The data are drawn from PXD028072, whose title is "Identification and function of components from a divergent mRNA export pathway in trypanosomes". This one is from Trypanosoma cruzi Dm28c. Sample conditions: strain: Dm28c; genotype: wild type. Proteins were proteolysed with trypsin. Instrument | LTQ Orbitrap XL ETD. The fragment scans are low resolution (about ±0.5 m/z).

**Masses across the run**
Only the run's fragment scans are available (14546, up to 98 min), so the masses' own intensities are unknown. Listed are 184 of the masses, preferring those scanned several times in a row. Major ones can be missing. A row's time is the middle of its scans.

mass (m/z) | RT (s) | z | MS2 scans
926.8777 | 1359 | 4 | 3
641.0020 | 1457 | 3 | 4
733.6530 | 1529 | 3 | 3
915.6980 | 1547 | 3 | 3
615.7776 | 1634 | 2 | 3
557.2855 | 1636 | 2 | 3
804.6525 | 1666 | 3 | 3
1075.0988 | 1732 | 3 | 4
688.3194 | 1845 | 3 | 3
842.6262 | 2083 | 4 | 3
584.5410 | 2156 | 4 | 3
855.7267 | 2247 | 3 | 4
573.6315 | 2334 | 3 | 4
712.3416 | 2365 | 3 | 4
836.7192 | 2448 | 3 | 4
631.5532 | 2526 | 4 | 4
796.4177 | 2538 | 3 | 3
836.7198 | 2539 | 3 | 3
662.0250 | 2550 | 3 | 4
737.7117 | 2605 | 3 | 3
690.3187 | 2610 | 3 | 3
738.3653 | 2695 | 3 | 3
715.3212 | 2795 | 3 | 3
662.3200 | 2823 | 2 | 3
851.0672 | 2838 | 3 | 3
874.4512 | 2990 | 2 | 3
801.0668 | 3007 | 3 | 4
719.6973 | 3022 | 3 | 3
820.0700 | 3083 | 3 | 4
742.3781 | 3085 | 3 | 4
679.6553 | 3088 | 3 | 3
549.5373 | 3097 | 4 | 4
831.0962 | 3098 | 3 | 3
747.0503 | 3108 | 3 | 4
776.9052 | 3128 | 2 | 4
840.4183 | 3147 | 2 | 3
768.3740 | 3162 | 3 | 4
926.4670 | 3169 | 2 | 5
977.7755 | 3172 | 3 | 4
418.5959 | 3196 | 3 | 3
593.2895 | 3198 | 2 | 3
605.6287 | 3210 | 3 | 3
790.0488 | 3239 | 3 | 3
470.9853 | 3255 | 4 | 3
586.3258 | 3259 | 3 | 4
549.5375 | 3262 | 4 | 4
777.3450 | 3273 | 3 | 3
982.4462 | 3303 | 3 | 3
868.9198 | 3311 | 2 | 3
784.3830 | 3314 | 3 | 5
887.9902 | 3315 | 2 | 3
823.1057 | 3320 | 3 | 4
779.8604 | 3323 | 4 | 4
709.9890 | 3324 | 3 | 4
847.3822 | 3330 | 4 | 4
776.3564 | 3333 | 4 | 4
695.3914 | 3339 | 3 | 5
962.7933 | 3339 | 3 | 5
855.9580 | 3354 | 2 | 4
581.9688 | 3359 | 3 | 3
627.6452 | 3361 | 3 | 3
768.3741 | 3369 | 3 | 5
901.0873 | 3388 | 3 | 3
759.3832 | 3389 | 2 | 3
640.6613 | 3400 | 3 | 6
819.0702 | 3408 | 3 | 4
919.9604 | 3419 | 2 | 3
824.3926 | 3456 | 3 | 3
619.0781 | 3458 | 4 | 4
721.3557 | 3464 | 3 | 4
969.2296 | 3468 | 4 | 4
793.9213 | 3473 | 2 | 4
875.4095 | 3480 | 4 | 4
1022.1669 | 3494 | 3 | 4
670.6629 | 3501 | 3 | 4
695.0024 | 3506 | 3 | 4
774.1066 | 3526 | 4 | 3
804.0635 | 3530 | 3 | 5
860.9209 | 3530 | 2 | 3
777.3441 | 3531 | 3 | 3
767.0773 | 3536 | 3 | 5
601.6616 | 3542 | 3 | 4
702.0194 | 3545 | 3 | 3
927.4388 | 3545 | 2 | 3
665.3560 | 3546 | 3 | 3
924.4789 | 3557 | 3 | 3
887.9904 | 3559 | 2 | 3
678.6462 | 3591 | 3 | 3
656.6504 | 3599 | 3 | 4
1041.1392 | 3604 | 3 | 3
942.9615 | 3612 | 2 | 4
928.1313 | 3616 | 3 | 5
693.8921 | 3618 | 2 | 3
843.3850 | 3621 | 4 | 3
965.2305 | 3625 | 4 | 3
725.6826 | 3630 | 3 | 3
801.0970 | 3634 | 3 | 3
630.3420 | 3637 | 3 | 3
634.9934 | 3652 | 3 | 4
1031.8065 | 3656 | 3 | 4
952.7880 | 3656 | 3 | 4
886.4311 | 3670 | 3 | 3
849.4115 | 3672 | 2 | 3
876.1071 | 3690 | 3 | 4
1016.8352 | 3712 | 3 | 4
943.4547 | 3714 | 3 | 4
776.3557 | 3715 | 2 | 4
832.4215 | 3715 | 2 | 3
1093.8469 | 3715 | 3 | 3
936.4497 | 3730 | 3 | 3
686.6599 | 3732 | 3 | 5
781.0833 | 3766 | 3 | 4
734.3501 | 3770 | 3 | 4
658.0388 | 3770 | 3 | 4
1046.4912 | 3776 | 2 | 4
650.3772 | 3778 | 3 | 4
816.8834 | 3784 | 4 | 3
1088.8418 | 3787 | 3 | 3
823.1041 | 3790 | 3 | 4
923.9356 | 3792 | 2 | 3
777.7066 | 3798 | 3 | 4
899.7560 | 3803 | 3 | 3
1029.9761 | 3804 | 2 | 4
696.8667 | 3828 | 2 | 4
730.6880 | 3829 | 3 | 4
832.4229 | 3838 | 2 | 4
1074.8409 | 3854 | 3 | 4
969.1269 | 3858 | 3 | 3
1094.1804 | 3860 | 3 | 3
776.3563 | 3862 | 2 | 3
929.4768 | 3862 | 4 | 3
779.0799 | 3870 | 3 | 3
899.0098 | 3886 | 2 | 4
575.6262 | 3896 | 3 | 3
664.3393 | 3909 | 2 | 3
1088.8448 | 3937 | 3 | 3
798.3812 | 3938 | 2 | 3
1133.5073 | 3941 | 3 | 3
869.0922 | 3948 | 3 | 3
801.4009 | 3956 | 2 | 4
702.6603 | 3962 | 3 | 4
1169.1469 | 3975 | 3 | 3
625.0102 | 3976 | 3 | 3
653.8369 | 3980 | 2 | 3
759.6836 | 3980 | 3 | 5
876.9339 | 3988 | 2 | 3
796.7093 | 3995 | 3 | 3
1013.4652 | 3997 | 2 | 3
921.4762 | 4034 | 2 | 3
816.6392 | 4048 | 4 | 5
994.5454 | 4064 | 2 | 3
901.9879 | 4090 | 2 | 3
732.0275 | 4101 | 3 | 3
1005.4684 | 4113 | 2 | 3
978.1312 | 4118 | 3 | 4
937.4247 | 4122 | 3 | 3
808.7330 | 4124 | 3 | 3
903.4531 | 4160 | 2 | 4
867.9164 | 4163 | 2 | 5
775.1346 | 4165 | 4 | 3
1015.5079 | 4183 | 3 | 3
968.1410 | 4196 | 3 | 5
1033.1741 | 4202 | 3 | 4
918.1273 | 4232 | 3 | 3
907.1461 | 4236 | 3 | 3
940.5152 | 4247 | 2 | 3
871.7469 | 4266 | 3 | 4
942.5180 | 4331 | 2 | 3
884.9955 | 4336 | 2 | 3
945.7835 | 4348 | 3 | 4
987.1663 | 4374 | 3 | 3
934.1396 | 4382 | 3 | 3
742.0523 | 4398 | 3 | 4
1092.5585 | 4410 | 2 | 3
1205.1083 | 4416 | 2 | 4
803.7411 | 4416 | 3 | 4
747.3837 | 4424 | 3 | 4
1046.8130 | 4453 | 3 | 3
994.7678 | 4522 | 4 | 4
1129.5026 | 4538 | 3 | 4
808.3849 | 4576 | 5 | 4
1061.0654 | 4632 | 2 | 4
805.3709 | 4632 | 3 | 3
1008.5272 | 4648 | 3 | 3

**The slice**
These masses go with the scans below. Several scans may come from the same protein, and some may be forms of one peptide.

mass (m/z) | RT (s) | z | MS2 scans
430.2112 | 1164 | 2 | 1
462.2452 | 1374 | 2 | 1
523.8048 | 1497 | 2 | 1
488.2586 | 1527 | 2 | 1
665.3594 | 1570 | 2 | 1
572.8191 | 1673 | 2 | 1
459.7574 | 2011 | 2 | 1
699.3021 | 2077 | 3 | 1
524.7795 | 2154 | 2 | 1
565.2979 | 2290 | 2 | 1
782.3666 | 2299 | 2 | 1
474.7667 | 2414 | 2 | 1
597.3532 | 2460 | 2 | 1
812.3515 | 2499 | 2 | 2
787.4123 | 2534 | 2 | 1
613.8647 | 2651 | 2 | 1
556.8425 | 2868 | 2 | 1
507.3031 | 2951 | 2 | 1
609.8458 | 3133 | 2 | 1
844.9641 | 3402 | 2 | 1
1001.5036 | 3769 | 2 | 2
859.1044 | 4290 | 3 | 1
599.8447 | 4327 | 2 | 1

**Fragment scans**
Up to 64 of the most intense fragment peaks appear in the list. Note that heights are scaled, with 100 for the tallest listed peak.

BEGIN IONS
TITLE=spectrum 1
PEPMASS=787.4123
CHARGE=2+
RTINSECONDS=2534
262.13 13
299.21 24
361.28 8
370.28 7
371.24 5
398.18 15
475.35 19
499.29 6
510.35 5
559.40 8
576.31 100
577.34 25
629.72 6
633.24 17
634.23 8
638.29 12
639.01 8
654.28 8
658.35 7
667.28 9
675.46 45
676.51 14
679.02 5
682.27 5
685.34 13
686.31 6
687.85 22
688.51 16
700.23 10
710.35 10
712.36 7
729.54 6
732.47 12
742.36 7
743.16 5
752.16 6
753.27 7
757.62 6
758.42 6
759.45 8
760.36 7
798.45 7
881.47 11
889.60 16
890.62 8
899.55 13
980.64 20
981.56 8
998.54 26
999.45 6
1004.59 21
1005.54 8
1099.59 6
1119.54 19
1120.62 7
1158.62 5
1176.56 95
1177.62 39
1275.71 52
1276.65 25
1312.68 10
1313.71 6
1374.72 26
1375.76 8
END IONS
Sequence: AQVVGDDLTVTNVSR (very strong, 99%)
Peak assignments:
576.31  y5
1176.56  y11
1275.71  y12
675.46  y6
1177.62  y11 isotope
998.54  b10
1374.72  y13
577.34  y5 isotope
1276.65  y12 isotope
299.21  b3
687.85  y13++
1004.59  y9
1119.54  y10
475.35  y4
889.60  y8
398.18  b4
676.51  y6 isotope
262.13  y2
899.55  b9
685.34  b7
638.29  y12++
881.47  b9-H2O
1312.68  b13
667.28  b7-H2O
1375.76  y13 isotope
361.28  y3
759.45  y7-NH3
890.62  y8 isotope
559.40  y5-NH3
1005.54  y9 isotope
370.28  a4
798.45  b8
658.35  y6-NH3
1120.62  y10 isotope
999.45  b10 isotope
752.16  y14++
1099.59  b11
1313.71  b13 isotope
686.31  b7 isotope
1158.62  y11-H2O

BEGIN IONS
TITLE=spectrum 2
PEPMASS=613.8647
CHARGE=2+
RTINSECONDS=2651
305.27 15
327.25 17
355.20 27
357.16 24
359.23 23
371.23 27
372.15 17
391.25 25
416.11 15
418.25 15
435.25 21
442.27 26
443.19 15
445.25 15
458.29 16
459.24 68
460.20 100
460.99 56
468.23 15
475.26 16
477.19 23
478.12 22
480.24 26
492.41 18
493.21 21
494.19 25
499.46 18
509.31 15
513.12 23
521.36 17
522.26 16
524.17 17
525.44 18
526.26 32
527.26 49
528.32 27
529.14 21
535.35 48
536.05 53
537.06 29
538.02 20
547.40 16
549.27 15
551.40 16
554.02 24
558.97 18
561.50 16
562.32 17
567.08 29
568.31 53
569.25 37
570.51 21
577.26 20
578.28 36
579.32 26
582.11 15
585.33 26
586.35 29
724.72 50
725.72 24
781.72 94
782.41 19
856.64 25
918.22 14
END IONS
Sequence: RVDAALIEAIR (strong, 90%)
Peak assignments:
536.05  y10++
371.23  b3
442.27  b4
856.64  y8
359.23  y3

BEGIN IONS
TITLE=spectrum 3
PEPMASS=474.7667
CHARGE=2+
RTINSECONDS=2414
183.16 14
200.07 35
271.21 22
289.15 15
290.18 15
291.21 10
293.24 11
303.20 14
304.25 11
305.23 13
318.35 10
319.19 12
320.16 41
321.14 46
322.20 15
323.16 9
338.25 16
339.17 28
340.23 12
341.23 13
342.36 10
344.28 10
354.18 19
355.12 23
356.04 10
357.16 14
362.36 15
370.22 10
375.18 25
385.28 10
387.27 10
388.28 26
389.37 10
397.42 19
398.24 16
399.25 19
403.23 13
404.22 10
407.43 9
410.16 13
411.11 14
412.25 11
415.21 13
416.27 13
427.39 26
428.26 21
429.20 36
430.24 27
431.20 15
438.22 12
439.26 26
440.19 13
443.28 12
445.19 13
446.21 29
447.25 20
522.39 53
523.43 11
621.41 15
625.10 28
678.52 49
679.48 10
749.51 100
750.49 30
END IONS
Sequence: AQAGVFSLR (very strong, 99%)
Peak assignments:
749.51  y7
522.39  y4
678.52  y6
200.07  b2
750.49  y7 isotope
427.39  b5
375.18  y3
271.21  b3
621.41  y5
183.16  b2-NH3
523.43  y4 isotope
679.48  y6 isotope

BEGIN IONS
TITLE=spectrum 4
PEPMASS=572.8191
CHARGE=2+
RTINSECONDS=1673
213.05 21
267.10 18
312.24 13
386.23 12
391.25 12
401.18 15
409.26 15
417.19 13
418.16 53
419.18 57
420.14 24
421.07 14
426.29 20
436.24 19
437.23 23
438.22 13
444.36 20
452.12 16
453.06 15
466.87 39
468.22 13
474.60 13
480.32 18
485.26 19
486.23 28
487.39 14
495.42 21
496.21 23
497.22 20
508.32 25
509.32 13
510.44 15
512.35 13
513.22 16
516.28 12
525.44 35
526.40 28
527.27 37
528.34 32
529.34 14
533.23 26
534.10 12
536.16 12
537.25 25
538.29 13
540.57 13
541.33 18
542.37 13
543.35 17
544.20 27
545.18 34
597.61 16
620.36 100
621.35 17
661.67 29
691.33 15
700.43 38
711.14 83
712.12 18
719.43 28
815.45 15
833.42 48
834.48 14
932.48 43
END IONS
Sequence: VLVNVSSNQGK (very strong, 99%)
Peak assignments:
620.36  y6
833.42  y8
932.48  y9
466.87  y9++
525.44  b5
719.43  y7
533.23  y5
508.32  b5-NH3
213.05  b2
426.29  b4
621.35  y6 isotope
815.45  y8-H2O
409.26  b4-NH3
834.48  y8 isotope
312.24  b3
516.28  y5-NH3

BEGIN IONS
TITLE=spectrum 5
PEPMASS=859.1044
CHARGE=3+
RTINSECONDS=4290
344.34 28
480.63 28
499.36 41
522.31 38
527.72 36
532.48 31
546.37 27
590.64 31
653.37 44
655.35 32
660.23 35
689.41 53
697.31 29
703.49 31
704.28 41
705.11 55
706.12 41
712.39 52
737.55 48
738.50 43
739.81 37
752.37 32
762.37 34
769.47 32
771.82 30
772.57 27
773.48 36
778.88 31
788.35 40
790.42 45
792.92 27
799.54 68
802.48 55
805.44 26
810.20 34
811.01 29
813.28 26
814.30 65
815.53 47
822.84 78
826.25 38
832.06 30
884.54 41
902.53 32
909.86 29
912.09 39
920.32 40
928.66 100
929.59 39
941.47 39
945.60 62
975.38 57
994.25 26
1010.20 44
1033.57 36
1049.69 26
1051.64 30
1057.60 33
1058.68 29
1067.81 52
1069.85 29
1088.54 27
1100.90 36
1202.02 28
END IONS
Sequence: GVSGVINALNATQDAGEQLFQSVEK (strong, 90%)
Peak assignments:
799.54  b17++
975.38  y18++
737.55  y6
790.42  y14++
920.32  b19++
826.25  y15++
739.81  y13++
1057.60  b21++
697.31  b15-H2O++
1088.54  y20++

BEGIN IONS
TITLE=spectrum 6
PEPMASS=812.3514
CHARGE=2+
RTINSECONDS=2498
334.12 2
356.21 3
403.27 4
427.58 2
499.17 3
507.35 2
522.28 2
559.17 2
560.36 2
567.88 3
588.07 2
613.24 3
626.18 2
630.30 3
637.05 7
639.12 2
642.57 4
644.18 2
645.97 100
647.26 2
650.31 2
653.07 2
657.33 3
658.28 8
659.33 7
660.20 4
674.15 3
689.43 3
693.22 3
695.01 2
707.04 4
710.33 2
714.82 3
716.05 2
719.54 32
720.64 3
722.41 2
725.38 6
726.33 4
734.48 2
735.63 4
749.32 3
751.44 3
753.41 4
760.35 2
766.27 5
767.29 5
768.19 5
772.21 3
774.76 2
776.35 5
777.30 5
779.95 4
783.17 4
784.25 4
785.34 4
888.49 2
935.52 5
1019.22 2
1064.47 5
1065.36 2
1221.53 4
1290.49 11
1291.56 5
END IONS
Sequence: DAFPEEESC(+57.02)GVVER (strong, 90%)
Peak assignments:
645.97  y11++
719.54  y6 or y12++
1290.49  y11
1291.56  y11 isotope
1064.47  y9
935.52  y8
1221.53  b11
689.43  b6
560.36  b5
334.12  b3

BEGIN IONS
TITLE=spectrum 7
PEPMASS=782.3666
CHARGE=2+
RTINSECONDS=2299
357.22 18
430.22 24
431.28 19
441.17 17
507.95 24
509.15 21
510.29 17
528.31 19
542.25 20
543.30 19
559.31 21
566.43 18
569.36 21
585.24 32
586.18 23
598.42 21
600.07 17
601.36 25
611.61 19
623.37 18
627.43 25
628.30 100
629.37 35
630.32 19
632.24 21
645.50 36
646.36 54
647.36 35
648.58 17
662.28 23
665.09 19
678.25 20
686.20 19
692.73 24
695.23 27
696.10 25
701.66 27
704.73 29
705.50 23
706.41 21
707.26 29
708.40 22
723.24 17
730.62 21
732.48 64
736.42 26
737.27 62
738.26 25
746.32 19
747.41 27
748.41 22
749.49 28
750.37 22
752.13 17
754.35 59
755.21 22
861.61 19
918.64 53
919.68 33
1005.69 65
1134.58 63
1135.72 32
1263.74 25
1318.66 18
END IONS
Sequence: NWEESGESGTLQVK (very strong, 99%)
Peak assignments:
628.30  b5-H2O
1005.69  y10
732.48  y7
1134.58  y11
646.36  b5
918.64  y9
645.50  y6
629.37  b5-H2O isotope
919.68  y9 isotope
1135.72  y11 isotope
1263.74  y12
627.43  y6-H2O
430.22  b3
559.31  b4
542.25  b4-NH3
861.61  y8
686.20  b6-NH3
1318.66  b12

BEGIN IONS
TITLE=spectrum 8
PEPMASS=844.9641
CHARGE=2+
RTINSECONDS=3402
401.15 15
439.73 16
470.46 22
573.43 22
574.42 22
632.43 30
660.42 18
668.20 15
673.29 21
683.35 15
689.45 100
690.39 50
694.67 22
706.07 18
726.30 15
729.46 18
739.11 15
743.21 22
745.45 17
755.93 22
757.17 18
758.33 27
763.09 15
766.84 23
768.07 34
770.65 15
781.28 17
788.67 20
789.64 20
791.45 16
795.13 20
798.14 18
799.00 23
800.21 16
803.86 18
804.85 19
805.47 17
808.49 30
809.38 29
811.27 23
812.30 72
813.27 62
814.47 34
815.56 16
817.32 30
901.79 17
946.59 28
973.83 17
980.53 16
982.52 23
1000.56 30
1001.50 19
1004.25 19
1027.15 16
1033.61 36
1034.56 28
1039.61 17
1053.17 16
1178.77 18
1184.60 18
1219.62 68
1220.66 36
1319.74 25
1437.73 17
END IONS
Sequence: TGLVVWSTGVGPSSLTK (strong, 90%)
Peak assignments:
689.45  y7
1219.62  y12
690.39  y7 isotope
1220.66  y12 isotope
1033.61  y11
1000.56  b10
632.43  y6
946.59  y10
1034.56  y11 isotope
982.52  b10-H2O
470.46  b5
1001.50  b10 isotope
1039.61  b11-H2O

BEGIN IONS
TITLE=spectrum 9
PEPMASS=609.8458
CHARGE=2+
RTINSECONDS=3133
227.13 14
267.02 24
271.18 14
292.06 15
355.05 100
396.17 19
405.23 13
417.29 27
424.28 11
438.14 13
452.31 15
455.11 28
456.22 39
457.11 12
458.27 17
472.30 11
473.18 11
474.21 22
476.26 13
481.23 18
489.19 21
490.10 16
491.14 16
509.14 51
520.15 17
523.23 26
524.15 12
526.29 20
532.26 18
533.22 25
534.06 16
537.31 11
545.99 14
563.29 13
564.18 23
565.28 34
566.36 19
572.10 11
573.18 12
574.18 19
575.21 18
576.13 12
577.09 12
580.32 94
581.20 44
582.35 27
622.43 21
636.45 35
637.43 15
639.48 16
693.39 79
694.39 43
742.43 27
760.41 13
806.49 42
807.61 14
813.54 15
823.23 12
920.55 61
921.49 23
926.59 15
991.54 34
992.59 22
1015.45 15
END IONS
Sequence: GAGLNLLYNVGK (very strong, 99%)
Peak assignments:
580.32  y5
693.39  y6
920.55  y8
581.20  y5 isotope
694.39  y6 isotope
806.49  y7
417.29  y4
921.49  y8 isotope
526.29  b6
396.17  b5-NH3
639.48  b7
545.99  y10++
271.18  a4
807.61  y7 isotope
563.29  y5-NH3

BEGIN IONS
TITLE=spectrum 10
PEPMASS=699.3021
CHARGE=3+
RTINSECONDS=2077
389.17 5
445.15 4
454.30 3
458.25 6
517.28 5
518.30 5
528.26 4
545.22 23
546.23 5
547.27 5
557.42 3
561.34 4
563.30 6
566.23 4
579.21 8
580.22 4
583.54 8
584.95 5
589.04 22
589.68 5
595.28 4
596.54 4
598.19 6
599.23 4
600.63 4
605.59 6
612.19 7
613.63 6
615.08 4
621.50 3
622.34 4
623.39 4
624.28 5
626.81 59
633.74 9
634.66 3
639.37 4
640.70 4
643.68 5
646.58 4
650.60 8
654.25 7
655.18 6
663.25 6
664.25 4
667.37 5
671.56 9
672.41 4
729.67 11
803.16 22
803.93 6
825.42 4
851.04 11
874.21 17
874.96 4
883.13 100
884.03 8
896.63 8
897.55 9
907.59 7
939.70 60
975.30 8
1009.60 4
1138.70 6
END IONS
Sequence: FAIC(+57.02)M(+15.99)DSAASETYDENKK (very strong, 99%)
Peak assignments:
883.13  y15++
939.70  y16++
626.81  y16+++
589.04  y15+++
803.16  y14++
874.21  y15-H2O++ or y15-NH3++
729.67  y13++
897.55  y7
671.56  y12++
650.60  y17+++ or b12++
518.30  y4
389.17  y3
639.37  b5
557.42  y9++

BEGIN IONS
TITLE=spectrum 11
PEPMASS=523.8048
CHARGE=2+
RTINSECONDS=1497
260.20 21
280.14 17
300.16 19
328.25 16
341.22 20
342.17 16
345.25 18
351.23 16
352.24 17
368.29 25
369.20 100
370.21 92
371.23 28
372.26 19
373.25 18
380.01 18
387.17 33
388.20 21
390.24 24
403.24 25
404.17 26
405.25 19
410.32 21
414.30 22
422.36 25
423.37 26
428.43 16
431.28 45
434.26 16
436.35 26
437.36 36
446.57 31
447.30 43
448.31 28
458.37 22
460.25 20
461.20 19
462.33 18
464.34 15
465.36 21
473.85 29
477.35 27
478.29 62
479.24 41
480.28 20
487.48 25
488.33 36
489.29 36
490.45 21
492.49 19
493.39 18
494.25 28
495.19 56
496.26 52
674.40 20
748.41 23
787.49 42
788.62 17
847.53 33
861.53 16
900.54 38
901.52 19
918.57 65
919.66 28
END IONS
Sequence: KAC(+57.02)NSLLLK (strong, 90%)
Peak assignments:
918.57  y8
787.49  b7
900.54  b8
847.53  y7
919.66  y8 isotope
260.20  y2
674.40  b6
788.62  b7 isotope

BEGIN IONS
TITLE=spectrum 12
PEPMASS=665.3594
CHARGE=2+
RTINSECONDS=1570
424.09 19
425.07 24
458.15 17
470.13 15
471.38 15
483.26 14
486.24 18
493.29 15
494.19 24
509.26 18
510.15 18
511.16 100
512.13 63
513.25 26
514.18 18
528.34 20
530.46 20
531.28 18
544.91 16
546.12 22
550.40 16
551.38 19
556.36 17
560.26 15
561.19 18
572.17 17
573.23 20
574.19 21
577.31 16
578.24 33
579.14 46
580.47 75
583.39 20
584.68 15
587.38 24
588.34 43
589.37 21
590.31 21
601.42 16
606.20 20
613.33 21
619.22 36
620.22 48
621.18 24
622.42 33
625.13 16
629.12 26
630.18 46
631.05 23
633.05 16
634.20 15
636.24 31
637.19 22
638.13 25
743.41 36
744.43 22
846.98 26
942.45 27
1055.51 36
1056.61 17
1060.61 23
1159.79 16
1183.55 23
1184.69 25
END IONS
Sequence: GIVSDDRAQLQK (very strong, 99%)
Peak assignments:
580.47  y10++
1055.51  b10
743.41  y6 or b7
942.45  b9
587.38  y5 or b6
1060.61  y9
1183.55  b11
1056.61  b10 isotope
1159.79  y10

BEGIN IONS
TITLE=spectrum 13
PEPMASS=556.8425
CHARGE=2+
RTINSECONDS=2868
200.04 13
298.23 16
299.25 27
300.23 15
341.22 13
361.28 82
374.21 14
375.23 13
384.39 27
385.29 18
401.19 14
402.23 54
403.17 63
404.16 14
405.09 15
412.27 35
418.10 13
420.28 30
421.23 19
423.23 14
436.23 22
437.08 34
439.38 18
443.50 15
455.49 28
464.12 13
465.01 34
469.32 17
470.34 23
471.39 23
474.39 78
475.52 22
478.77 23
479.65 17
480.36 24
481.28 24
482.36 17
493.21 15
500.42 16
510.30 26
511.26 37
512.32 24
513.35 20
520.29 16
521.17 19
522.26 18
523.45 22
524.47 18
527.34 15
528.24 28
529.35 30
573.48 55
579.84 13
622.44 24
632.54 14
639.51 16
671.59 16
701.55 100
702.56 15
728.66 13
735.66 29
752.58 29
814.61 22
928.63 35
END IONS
Sequence: LANLQVLSVR (very strong, 99%)
Peak assignments:
701.55  y6
361.28  y3
474.39  y4
573.48  y5
412.27  b4
928.63  y8
465.01  y8++
752.58  b7
299.25  b3
384.39  a4
622.44  b6-NH3
814.61  y7
475.52  y4 isotope
500.42  y9++
639.51  b6
702.56  y6 isotope

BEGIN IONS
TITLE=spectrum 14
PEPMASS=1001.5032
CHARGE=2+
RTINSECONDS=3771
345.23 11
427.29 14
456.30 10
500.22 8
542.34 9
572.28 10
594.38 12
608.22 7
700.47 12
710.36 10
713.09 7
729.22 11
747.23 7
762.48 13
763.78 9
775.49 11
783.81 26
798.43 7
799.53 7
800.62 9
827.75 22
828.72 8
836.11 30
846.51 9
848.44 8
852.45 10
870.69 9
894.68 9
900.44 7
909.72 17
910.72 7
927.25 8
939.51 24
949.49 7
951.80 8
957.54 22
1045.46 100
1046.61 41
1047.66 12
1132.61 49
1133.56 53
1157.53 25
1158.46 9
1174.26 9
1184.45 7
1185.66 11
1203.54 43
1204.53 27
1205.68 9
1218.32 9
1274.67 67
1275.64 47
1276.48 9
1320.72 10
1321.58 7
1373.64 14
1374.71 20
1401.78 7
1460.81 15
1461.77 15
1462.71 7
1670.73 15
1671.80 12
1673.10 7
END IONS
Sequence: SPFPISVAASPWSSQDIGR (very strong, 99%)
Peak assignments:
1045.46  y9
1274.67  y12
1132.61  y10
1275.64  y12 isotope
1203.54  y11
1046.61  y9 isotope
836.11  y16++
1204.53  y11 isotope
939.51  b10-H2O
957.54  b10
909.72  y17++
1461.77  y14 isotope
1670.73  y16
1460.81  y14
1373.64  y13
762.48  y7
1671.80  y16 isotope
700.47  a7
1185.66  y11-H2O
345.23  y3
710.36  b7-H2O
852.45  b9-H2O
870.69  b9
542.34  b5
900.44  y17-H2O++

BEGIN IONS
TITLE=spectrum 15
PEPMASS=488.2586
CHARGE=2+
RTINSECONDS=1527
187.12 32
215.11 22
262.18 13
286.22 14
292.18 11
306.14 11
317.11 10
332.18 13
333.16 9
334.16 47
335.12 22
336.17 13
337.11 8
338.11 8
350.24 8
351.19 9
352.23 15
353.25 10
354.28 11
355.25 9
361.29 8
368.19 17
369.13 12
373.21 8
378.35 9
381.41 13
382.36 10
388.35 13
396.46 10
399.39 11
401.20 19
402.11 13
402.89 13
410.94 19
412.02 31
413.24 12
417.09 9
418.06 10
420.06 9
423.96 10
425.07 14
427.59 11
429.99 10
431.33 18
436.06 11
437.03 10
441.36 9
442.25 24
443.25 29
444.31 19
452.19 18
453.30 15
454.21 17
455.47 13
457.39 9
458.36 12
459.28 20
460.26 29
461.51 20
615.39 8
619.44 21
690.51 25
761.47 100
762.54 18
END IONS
Sequence: TLAAEEVSR (weak, 60%) or none of these (weak, 40%)
Peak assignments:
761.47  y7
187.12  a2
690.51  y6
215.11  b2
619.44  y5
762.54  y7 isotope
286.22  b3
262.18  y2
361.29  y3
615.39  b6

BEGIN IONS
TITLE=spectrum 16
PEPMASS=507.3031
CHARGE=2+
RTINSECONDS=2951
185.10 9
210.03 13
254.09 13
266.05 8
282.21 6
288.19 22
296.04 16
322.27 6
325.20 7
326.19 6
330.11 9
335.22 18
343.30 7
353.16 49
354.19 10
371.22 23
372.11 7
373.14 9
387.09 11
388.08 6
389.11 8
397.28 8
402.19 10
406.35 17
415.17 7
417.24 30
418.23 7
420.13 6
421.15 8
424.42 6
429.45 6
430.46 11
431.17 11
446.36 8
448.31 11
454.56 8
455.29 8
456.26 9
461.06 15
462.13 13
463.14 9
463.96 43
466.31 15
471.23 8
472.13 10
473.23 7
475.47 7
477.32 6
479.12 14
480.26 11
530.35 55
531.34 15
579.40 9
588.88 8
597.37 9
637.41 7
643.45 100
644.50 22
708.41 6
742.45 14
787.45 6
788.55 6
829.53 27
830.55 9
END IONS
Sequence: SPSVLLELR (very strong, 99%)
Peak assignments:
643.45  y5
530.35  y4
353.16  b4-H2O
463.96  y8++
417.24  y3
829.53  y7
371.22  b4
288.19  y2
644.50  y5 isotope
531.34  y4 isotope
466.31  b5-H2O
742.45  y6
254.09  b3-H2O
354.19  b4-H2O isotope
185.10  b2
456.26  a5
579.40  b6-H2O
597.37  b6
830.55  y7 isotope
418.23  y3 isotope
372.11  b4 isotope
343.30  a4
708.41  b7-H2O
322.27  y5++

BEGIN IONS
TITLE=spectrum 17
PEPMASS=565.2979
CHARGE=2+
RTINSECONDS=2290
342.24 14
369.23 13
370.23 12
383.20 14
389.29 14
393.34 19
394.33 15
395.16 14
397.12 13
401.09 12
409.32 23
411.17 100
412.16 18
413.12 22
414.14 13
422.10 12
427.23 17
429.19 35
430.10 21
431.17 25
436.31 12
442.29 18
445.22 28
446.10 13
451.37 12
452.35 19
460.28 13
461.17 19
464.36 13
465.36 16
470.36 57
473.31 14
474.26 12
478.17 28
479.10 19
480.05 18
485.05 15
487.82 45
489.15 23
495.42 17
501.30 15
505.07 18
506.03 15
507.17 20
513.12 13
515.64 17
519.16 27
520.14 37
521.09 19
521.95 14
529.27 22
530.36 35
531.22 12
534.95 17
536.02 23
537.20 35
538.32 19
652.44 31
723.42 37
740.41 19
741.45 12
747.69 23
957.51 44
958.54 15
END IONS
Sequence: TASFAVTAAYK (strong, 90%)
Peak assignments:
957.51  y9
723.42  y7
652.44  y6
478.17  b5
452.35  y4
958.54  y9 isotope
389.29  b4-H2O
460.28  b5-H2O

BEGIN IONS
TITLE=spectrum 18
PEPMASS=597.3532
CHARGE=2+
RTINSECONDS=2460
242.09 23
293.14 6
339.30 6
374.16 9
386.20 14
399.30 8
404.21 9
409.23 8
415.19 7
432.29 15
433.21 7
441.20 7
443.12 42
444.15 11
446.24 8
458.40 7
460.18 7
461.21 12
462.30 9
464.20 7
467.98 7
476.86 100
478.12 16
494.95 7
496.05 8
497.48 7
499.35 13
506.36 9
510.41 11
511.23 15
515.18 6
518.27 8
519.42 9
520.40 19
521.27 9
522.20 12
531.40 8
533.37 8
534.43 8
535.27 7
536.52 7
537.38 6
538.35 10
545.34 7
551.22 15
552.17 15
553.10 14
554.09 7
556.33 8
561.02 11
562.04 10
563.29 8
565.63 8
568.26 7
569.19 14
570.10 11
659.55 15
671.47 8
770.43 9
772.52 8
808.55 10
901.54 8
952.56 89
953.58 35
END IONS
Sequence: IQPALATLPNR (very strong, 98%)
Peak assignments:
476.86  y9++
952.56  y9
953.58  y9 isotope
242.09  b2
386.20  y3
499.35  y4
808.55  b8
506.36  b5-NH3
671.47  y6
339.30  b3

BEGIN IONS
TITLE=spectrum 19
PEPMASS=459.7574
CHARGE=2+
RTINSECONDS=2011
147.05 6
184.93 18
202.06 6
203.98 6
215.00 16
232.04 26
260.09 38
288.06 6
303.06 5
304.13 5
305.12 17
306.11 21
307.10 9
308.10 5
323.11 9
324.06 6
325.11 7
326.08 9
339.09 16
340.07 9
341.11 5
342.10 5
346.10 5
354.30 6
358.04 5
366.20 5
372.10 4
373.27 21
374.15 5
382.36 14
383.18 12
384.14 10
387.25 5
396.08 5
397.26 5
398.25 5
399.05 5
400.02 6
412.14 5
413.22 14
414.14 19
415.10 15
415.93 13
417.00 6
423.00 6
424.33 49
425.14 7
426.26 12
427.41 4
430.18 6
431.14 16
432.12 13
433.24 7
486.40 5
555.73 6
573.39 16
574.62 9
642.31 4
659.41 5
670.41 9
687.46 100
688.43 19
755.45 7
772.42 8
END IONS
Compared with scan 11, this peptide measures about 128.09 Da lighter. Recurring here: scan 11's y2. Shifted by that mass: that scan's b7 to 659.41 (b6 here), b8 to 772.42 (b7 here).
Sequence: AC(+57.02)NSLLLK (very strong, 99%)
Peak assignments:
687.46  y6
424.33  y7++
260.09  y2
232.04  b2
373.27  y3
688.43  y6 isotope
573.39  y5
670.41  y6-NH3
772.42  b7
755.45  b7-NH3
147.05  y1
203.98  a2
659.41  b6
486.40  y4
374.15  y3 isotope
346.10  b3
642.31  b6-NH3

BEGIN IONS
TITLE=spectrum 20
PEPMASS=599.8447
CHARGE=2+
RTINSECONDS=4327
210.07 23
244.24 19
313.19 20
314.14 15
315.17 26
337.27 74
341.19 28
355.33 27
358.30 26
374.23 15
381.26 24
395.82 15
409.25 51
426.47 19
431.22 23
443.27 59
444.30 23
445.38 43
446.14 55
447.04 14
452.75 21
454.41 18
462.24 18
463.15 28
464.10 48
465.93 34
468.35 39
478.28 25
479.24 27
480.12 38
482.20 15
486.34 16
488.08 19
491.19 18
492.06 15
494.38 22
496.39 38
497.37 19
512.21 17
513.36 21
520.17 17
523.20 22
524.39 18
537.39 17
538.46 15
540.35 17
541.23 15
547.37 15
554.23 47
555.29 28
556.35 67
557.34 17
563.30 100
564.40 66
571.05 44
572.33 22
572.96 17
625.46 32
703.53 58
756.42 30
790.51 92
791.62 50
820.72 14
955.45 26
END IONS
Sequence: (-17.03)-QIALSFIQAPK (very strong, 99%)
Peak assignments:
790.51  y7
556.35  y5
443.27  y4
703.53  y6
409.25  b4
791.62  y7 isotope
496.39  b5
756.42  b7
479.24  b5-NH3
955.45  b9
315.17  y3
478.28  b5-H2O
381.26  a4
444.30  y4 isotope
244.24  y2
557.34  y5 isotope
395.82  y7++

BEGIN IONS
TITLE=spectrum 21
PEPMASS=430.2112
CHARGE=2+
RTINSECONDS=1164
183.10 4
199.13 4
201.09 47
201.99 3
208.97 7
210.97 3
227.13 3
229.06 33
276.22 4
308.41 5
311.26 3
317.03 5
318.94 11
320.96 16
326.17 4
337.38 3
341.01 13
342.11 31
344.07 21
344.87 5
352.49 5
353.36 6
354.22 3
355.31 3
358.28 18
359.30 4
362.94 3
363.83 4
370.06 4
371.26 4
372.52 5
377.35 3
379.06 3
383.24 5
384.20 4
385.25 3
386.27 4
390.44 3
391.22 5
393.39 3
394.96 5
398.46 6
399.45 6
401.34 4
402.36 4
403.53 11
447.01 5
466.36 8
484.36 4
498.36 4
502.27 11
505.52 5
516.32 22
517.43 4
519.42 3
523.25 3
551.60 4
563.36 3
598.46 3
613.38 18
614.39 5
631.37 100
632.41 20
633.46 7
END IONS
Sequence: DLDGTPNK (very strong, 99%)
Peak assignments:
631.37  y6
201.09  a2
229.06  b2
516.32  y5
344.07  b3
632.41  y6 isotope
358.28  y3
613.38  y6-H2O
502.27  b5
383.24  b4-H2O
326.17  b3-H2O
359.30  y3 isotope
517.43  y5 isotope

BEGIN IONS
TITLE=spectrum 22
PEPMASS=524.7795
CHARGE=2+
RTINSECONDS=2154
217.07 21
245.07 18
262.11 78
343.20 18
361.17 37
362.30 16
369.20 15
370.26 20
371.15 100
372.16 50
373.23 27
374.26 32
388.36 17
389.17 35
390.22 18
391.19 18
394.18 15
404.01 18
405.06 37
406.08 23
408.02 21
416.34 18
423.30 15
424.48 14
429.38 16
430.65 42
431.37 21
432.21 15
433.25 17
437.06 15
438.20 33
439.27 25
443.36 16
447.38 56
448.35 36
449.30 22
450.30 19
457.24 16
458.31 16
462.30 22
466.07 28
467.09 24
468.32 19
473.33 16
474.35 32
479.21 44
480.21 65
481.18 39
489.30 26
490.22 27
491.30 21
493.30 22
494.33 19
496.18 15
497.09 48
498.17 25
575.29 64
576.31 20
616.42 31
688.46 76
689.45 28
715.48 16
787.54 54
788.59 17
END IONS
Sequence: FNVLQNASR (very strong, 99%)
Peak assignments:
262.11  b2 or y2
688.46  y6
575.29  y5
447.38  y4
787.54  y7
361.17  b3
474.35  b4
689.45  y6 isotope
576.31  y5 isotope
343.20  b3-H2O
245.07  b2-NH3
788.59  y7 isotope
457.24  b4-NH3

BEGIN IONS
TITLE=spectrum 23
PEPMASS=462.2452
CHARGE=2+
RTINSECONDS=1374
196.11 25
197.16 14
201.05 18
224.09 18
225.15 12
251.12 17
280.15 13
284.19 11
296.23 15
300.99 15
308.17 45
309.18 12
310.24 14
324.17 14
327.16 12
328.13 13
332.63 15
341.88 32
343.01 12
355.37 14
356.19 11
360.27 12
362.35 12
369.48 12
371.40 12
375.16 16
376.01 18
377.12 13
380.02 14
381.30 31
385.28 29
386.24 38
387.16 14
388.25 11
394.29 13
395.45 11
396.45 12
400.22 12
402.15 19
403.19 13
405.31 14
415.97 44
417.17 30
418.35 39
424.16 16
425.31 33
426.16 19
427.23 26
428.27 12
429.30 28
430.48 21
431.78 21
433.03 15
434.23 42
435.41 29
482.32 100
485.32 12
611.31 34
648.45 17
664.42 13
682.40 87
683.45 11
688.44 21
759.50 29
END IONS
Sequence: QLAETYAK (very strong, 98%)
Peak assignments:
482.32  y4
682.40  y6
611.31  y5
341.88  y6++
381.30  y3
759.50  b7-H2O
688.44  b6-H2O
224.09  b2-H2O
296.23  b3-NH3
683.45  y6 isotope

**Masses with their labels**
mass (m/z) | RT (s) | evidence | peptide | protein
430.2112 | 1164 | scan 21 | DLDGTPNK | phosphopyruvate hydratase (V5BRU1)
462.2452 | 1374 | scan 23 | QLAETYAK | phosphopyruvate hydratase (V5BRU1)
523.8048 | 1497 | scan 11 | KAC(+57.02)NSLLLK | phosphopyruvate hydratase (V5BRU1)
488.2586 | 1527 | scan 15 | TLAAEEVSR (uncertain) | NADH dehydrogenase (V5DLP7), if the peptide is right
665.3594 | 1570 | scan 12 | GIVSDDRAQLQK | Putative 60S ribosomal protein L6 (A0A2V2VD60)
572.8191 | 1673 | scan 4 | VLVNVSSNQGK | Proteasome regulatory ATPase subunit 2 (V5BKL6)
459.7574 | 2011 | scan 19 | AC(+57.02)NSLLLK | phosphopyruvate hydratase (V5BRU1)
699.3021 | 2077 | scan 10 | FAIC(+57.02)M(+15.99)DSAASETYDENKK | phosphopyruvate hydratase (V5BRU1)
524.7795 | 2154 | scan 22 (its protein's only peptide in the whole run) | FNVLQNASR | Mannosyltransferase (V5DRF7) (rests on one peptide)
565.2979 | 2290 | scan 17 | TASFAVTAAYK | Aminopeptidase (V5BNS5)
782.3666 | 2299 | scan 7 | NWEESGESGTLQVK | Uncharacterized protein (A0A2V2WTN5)
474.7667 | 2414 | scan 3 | AQAGVFSLR | Putative proteasome activator protein pa26 (A0A2V2WQ12)
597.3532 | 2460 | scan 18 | IQPALATLPNR | NADH dehydrogenase (V5DLP7)
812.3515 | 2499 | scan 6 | DAFPEEESC(+57.02)GVVER | Putative proteasome activator protein pa26 (A0A2V2WQ12)
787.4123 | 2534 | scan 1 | AQVVGDDLTVTNVSR | phosphopyruvate hydratase (V5BRU1)
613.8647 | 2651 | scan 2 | RVDAALIEAIR | Putative 60S ribosomal protein L6 (A0A2V2VD60)
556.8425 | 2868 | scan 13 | LANLQVLSVR | NADH dehydrogenase (V5DLP7)
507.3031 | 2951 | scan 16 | SPSVLLELR | Putative proteasome activator protein pa26 (A0A2V2WQ12)
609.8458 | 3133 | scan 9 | GAGLNLLYNVGK | Aminopeptidase (V5BNS5)
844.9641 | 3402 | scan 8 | TGLVVWSTGVGPSSLTK | NADH dehydrogenase (V5DLP7)
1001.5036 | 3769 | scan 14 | SPFPISVAASPWSSQDIGR | Aminopeptidase (V5BNS5)
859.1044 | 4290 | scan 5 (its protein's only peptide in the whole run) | GVSGVINALNATQDAGEQLFQSVEK | Paraflagellar rod component (V5BDF9) (rests on one peptide)
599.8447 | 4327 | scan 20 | (-17.03)-QIALSFIQAPK | Uncharacterized protein (A0A2V2WTN5)

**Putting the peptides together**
- Scans 1, 10, 11, 19, 21 and 23: 6 peptides of phosphopyruvate hydratase (TCDM_04067, V5BRU1). These scans cover residues 94-101, 238-255, 273-280, 313-327 and 335-343 of its 429 residues.
- Scans 2 and 12: 2 peptides of Putative 60S ribosomal protein L6 (C4B63_26g263, A0A2V2VD60). These scans cover residues 142-164 of its 193 residues.
- Scans 3, 6 and 16: 3 peptides of Putative proteasome activator protein pa26 (C3747_70g180, A0A2V2WQ12). These scans cover residues 14-27, 142-150 and 180-188 of its 235 residues.
- Scans 7 and 20: 2 peptides of Uncharacterized protein (C3747_55g118, A0A2V2WTN5). These scans cover residues 29-39 and 298-311 of its 918 residues.
- Scans 8, 13 and 18: 3 peptides of NADH dehydrogenase (TCDM_02932, V5DLP7). These scans cover residues 33-42, 71-81 and 273-289 of its 512 residues. Scan 15 may belong here too.
- Scans 9, 14 and 17: 3 peptides of Aminopeptidase (TCDM_05225, V5BNS5). These scans cover residues 9-27, 144-154 and 239-250 of its 584 residues.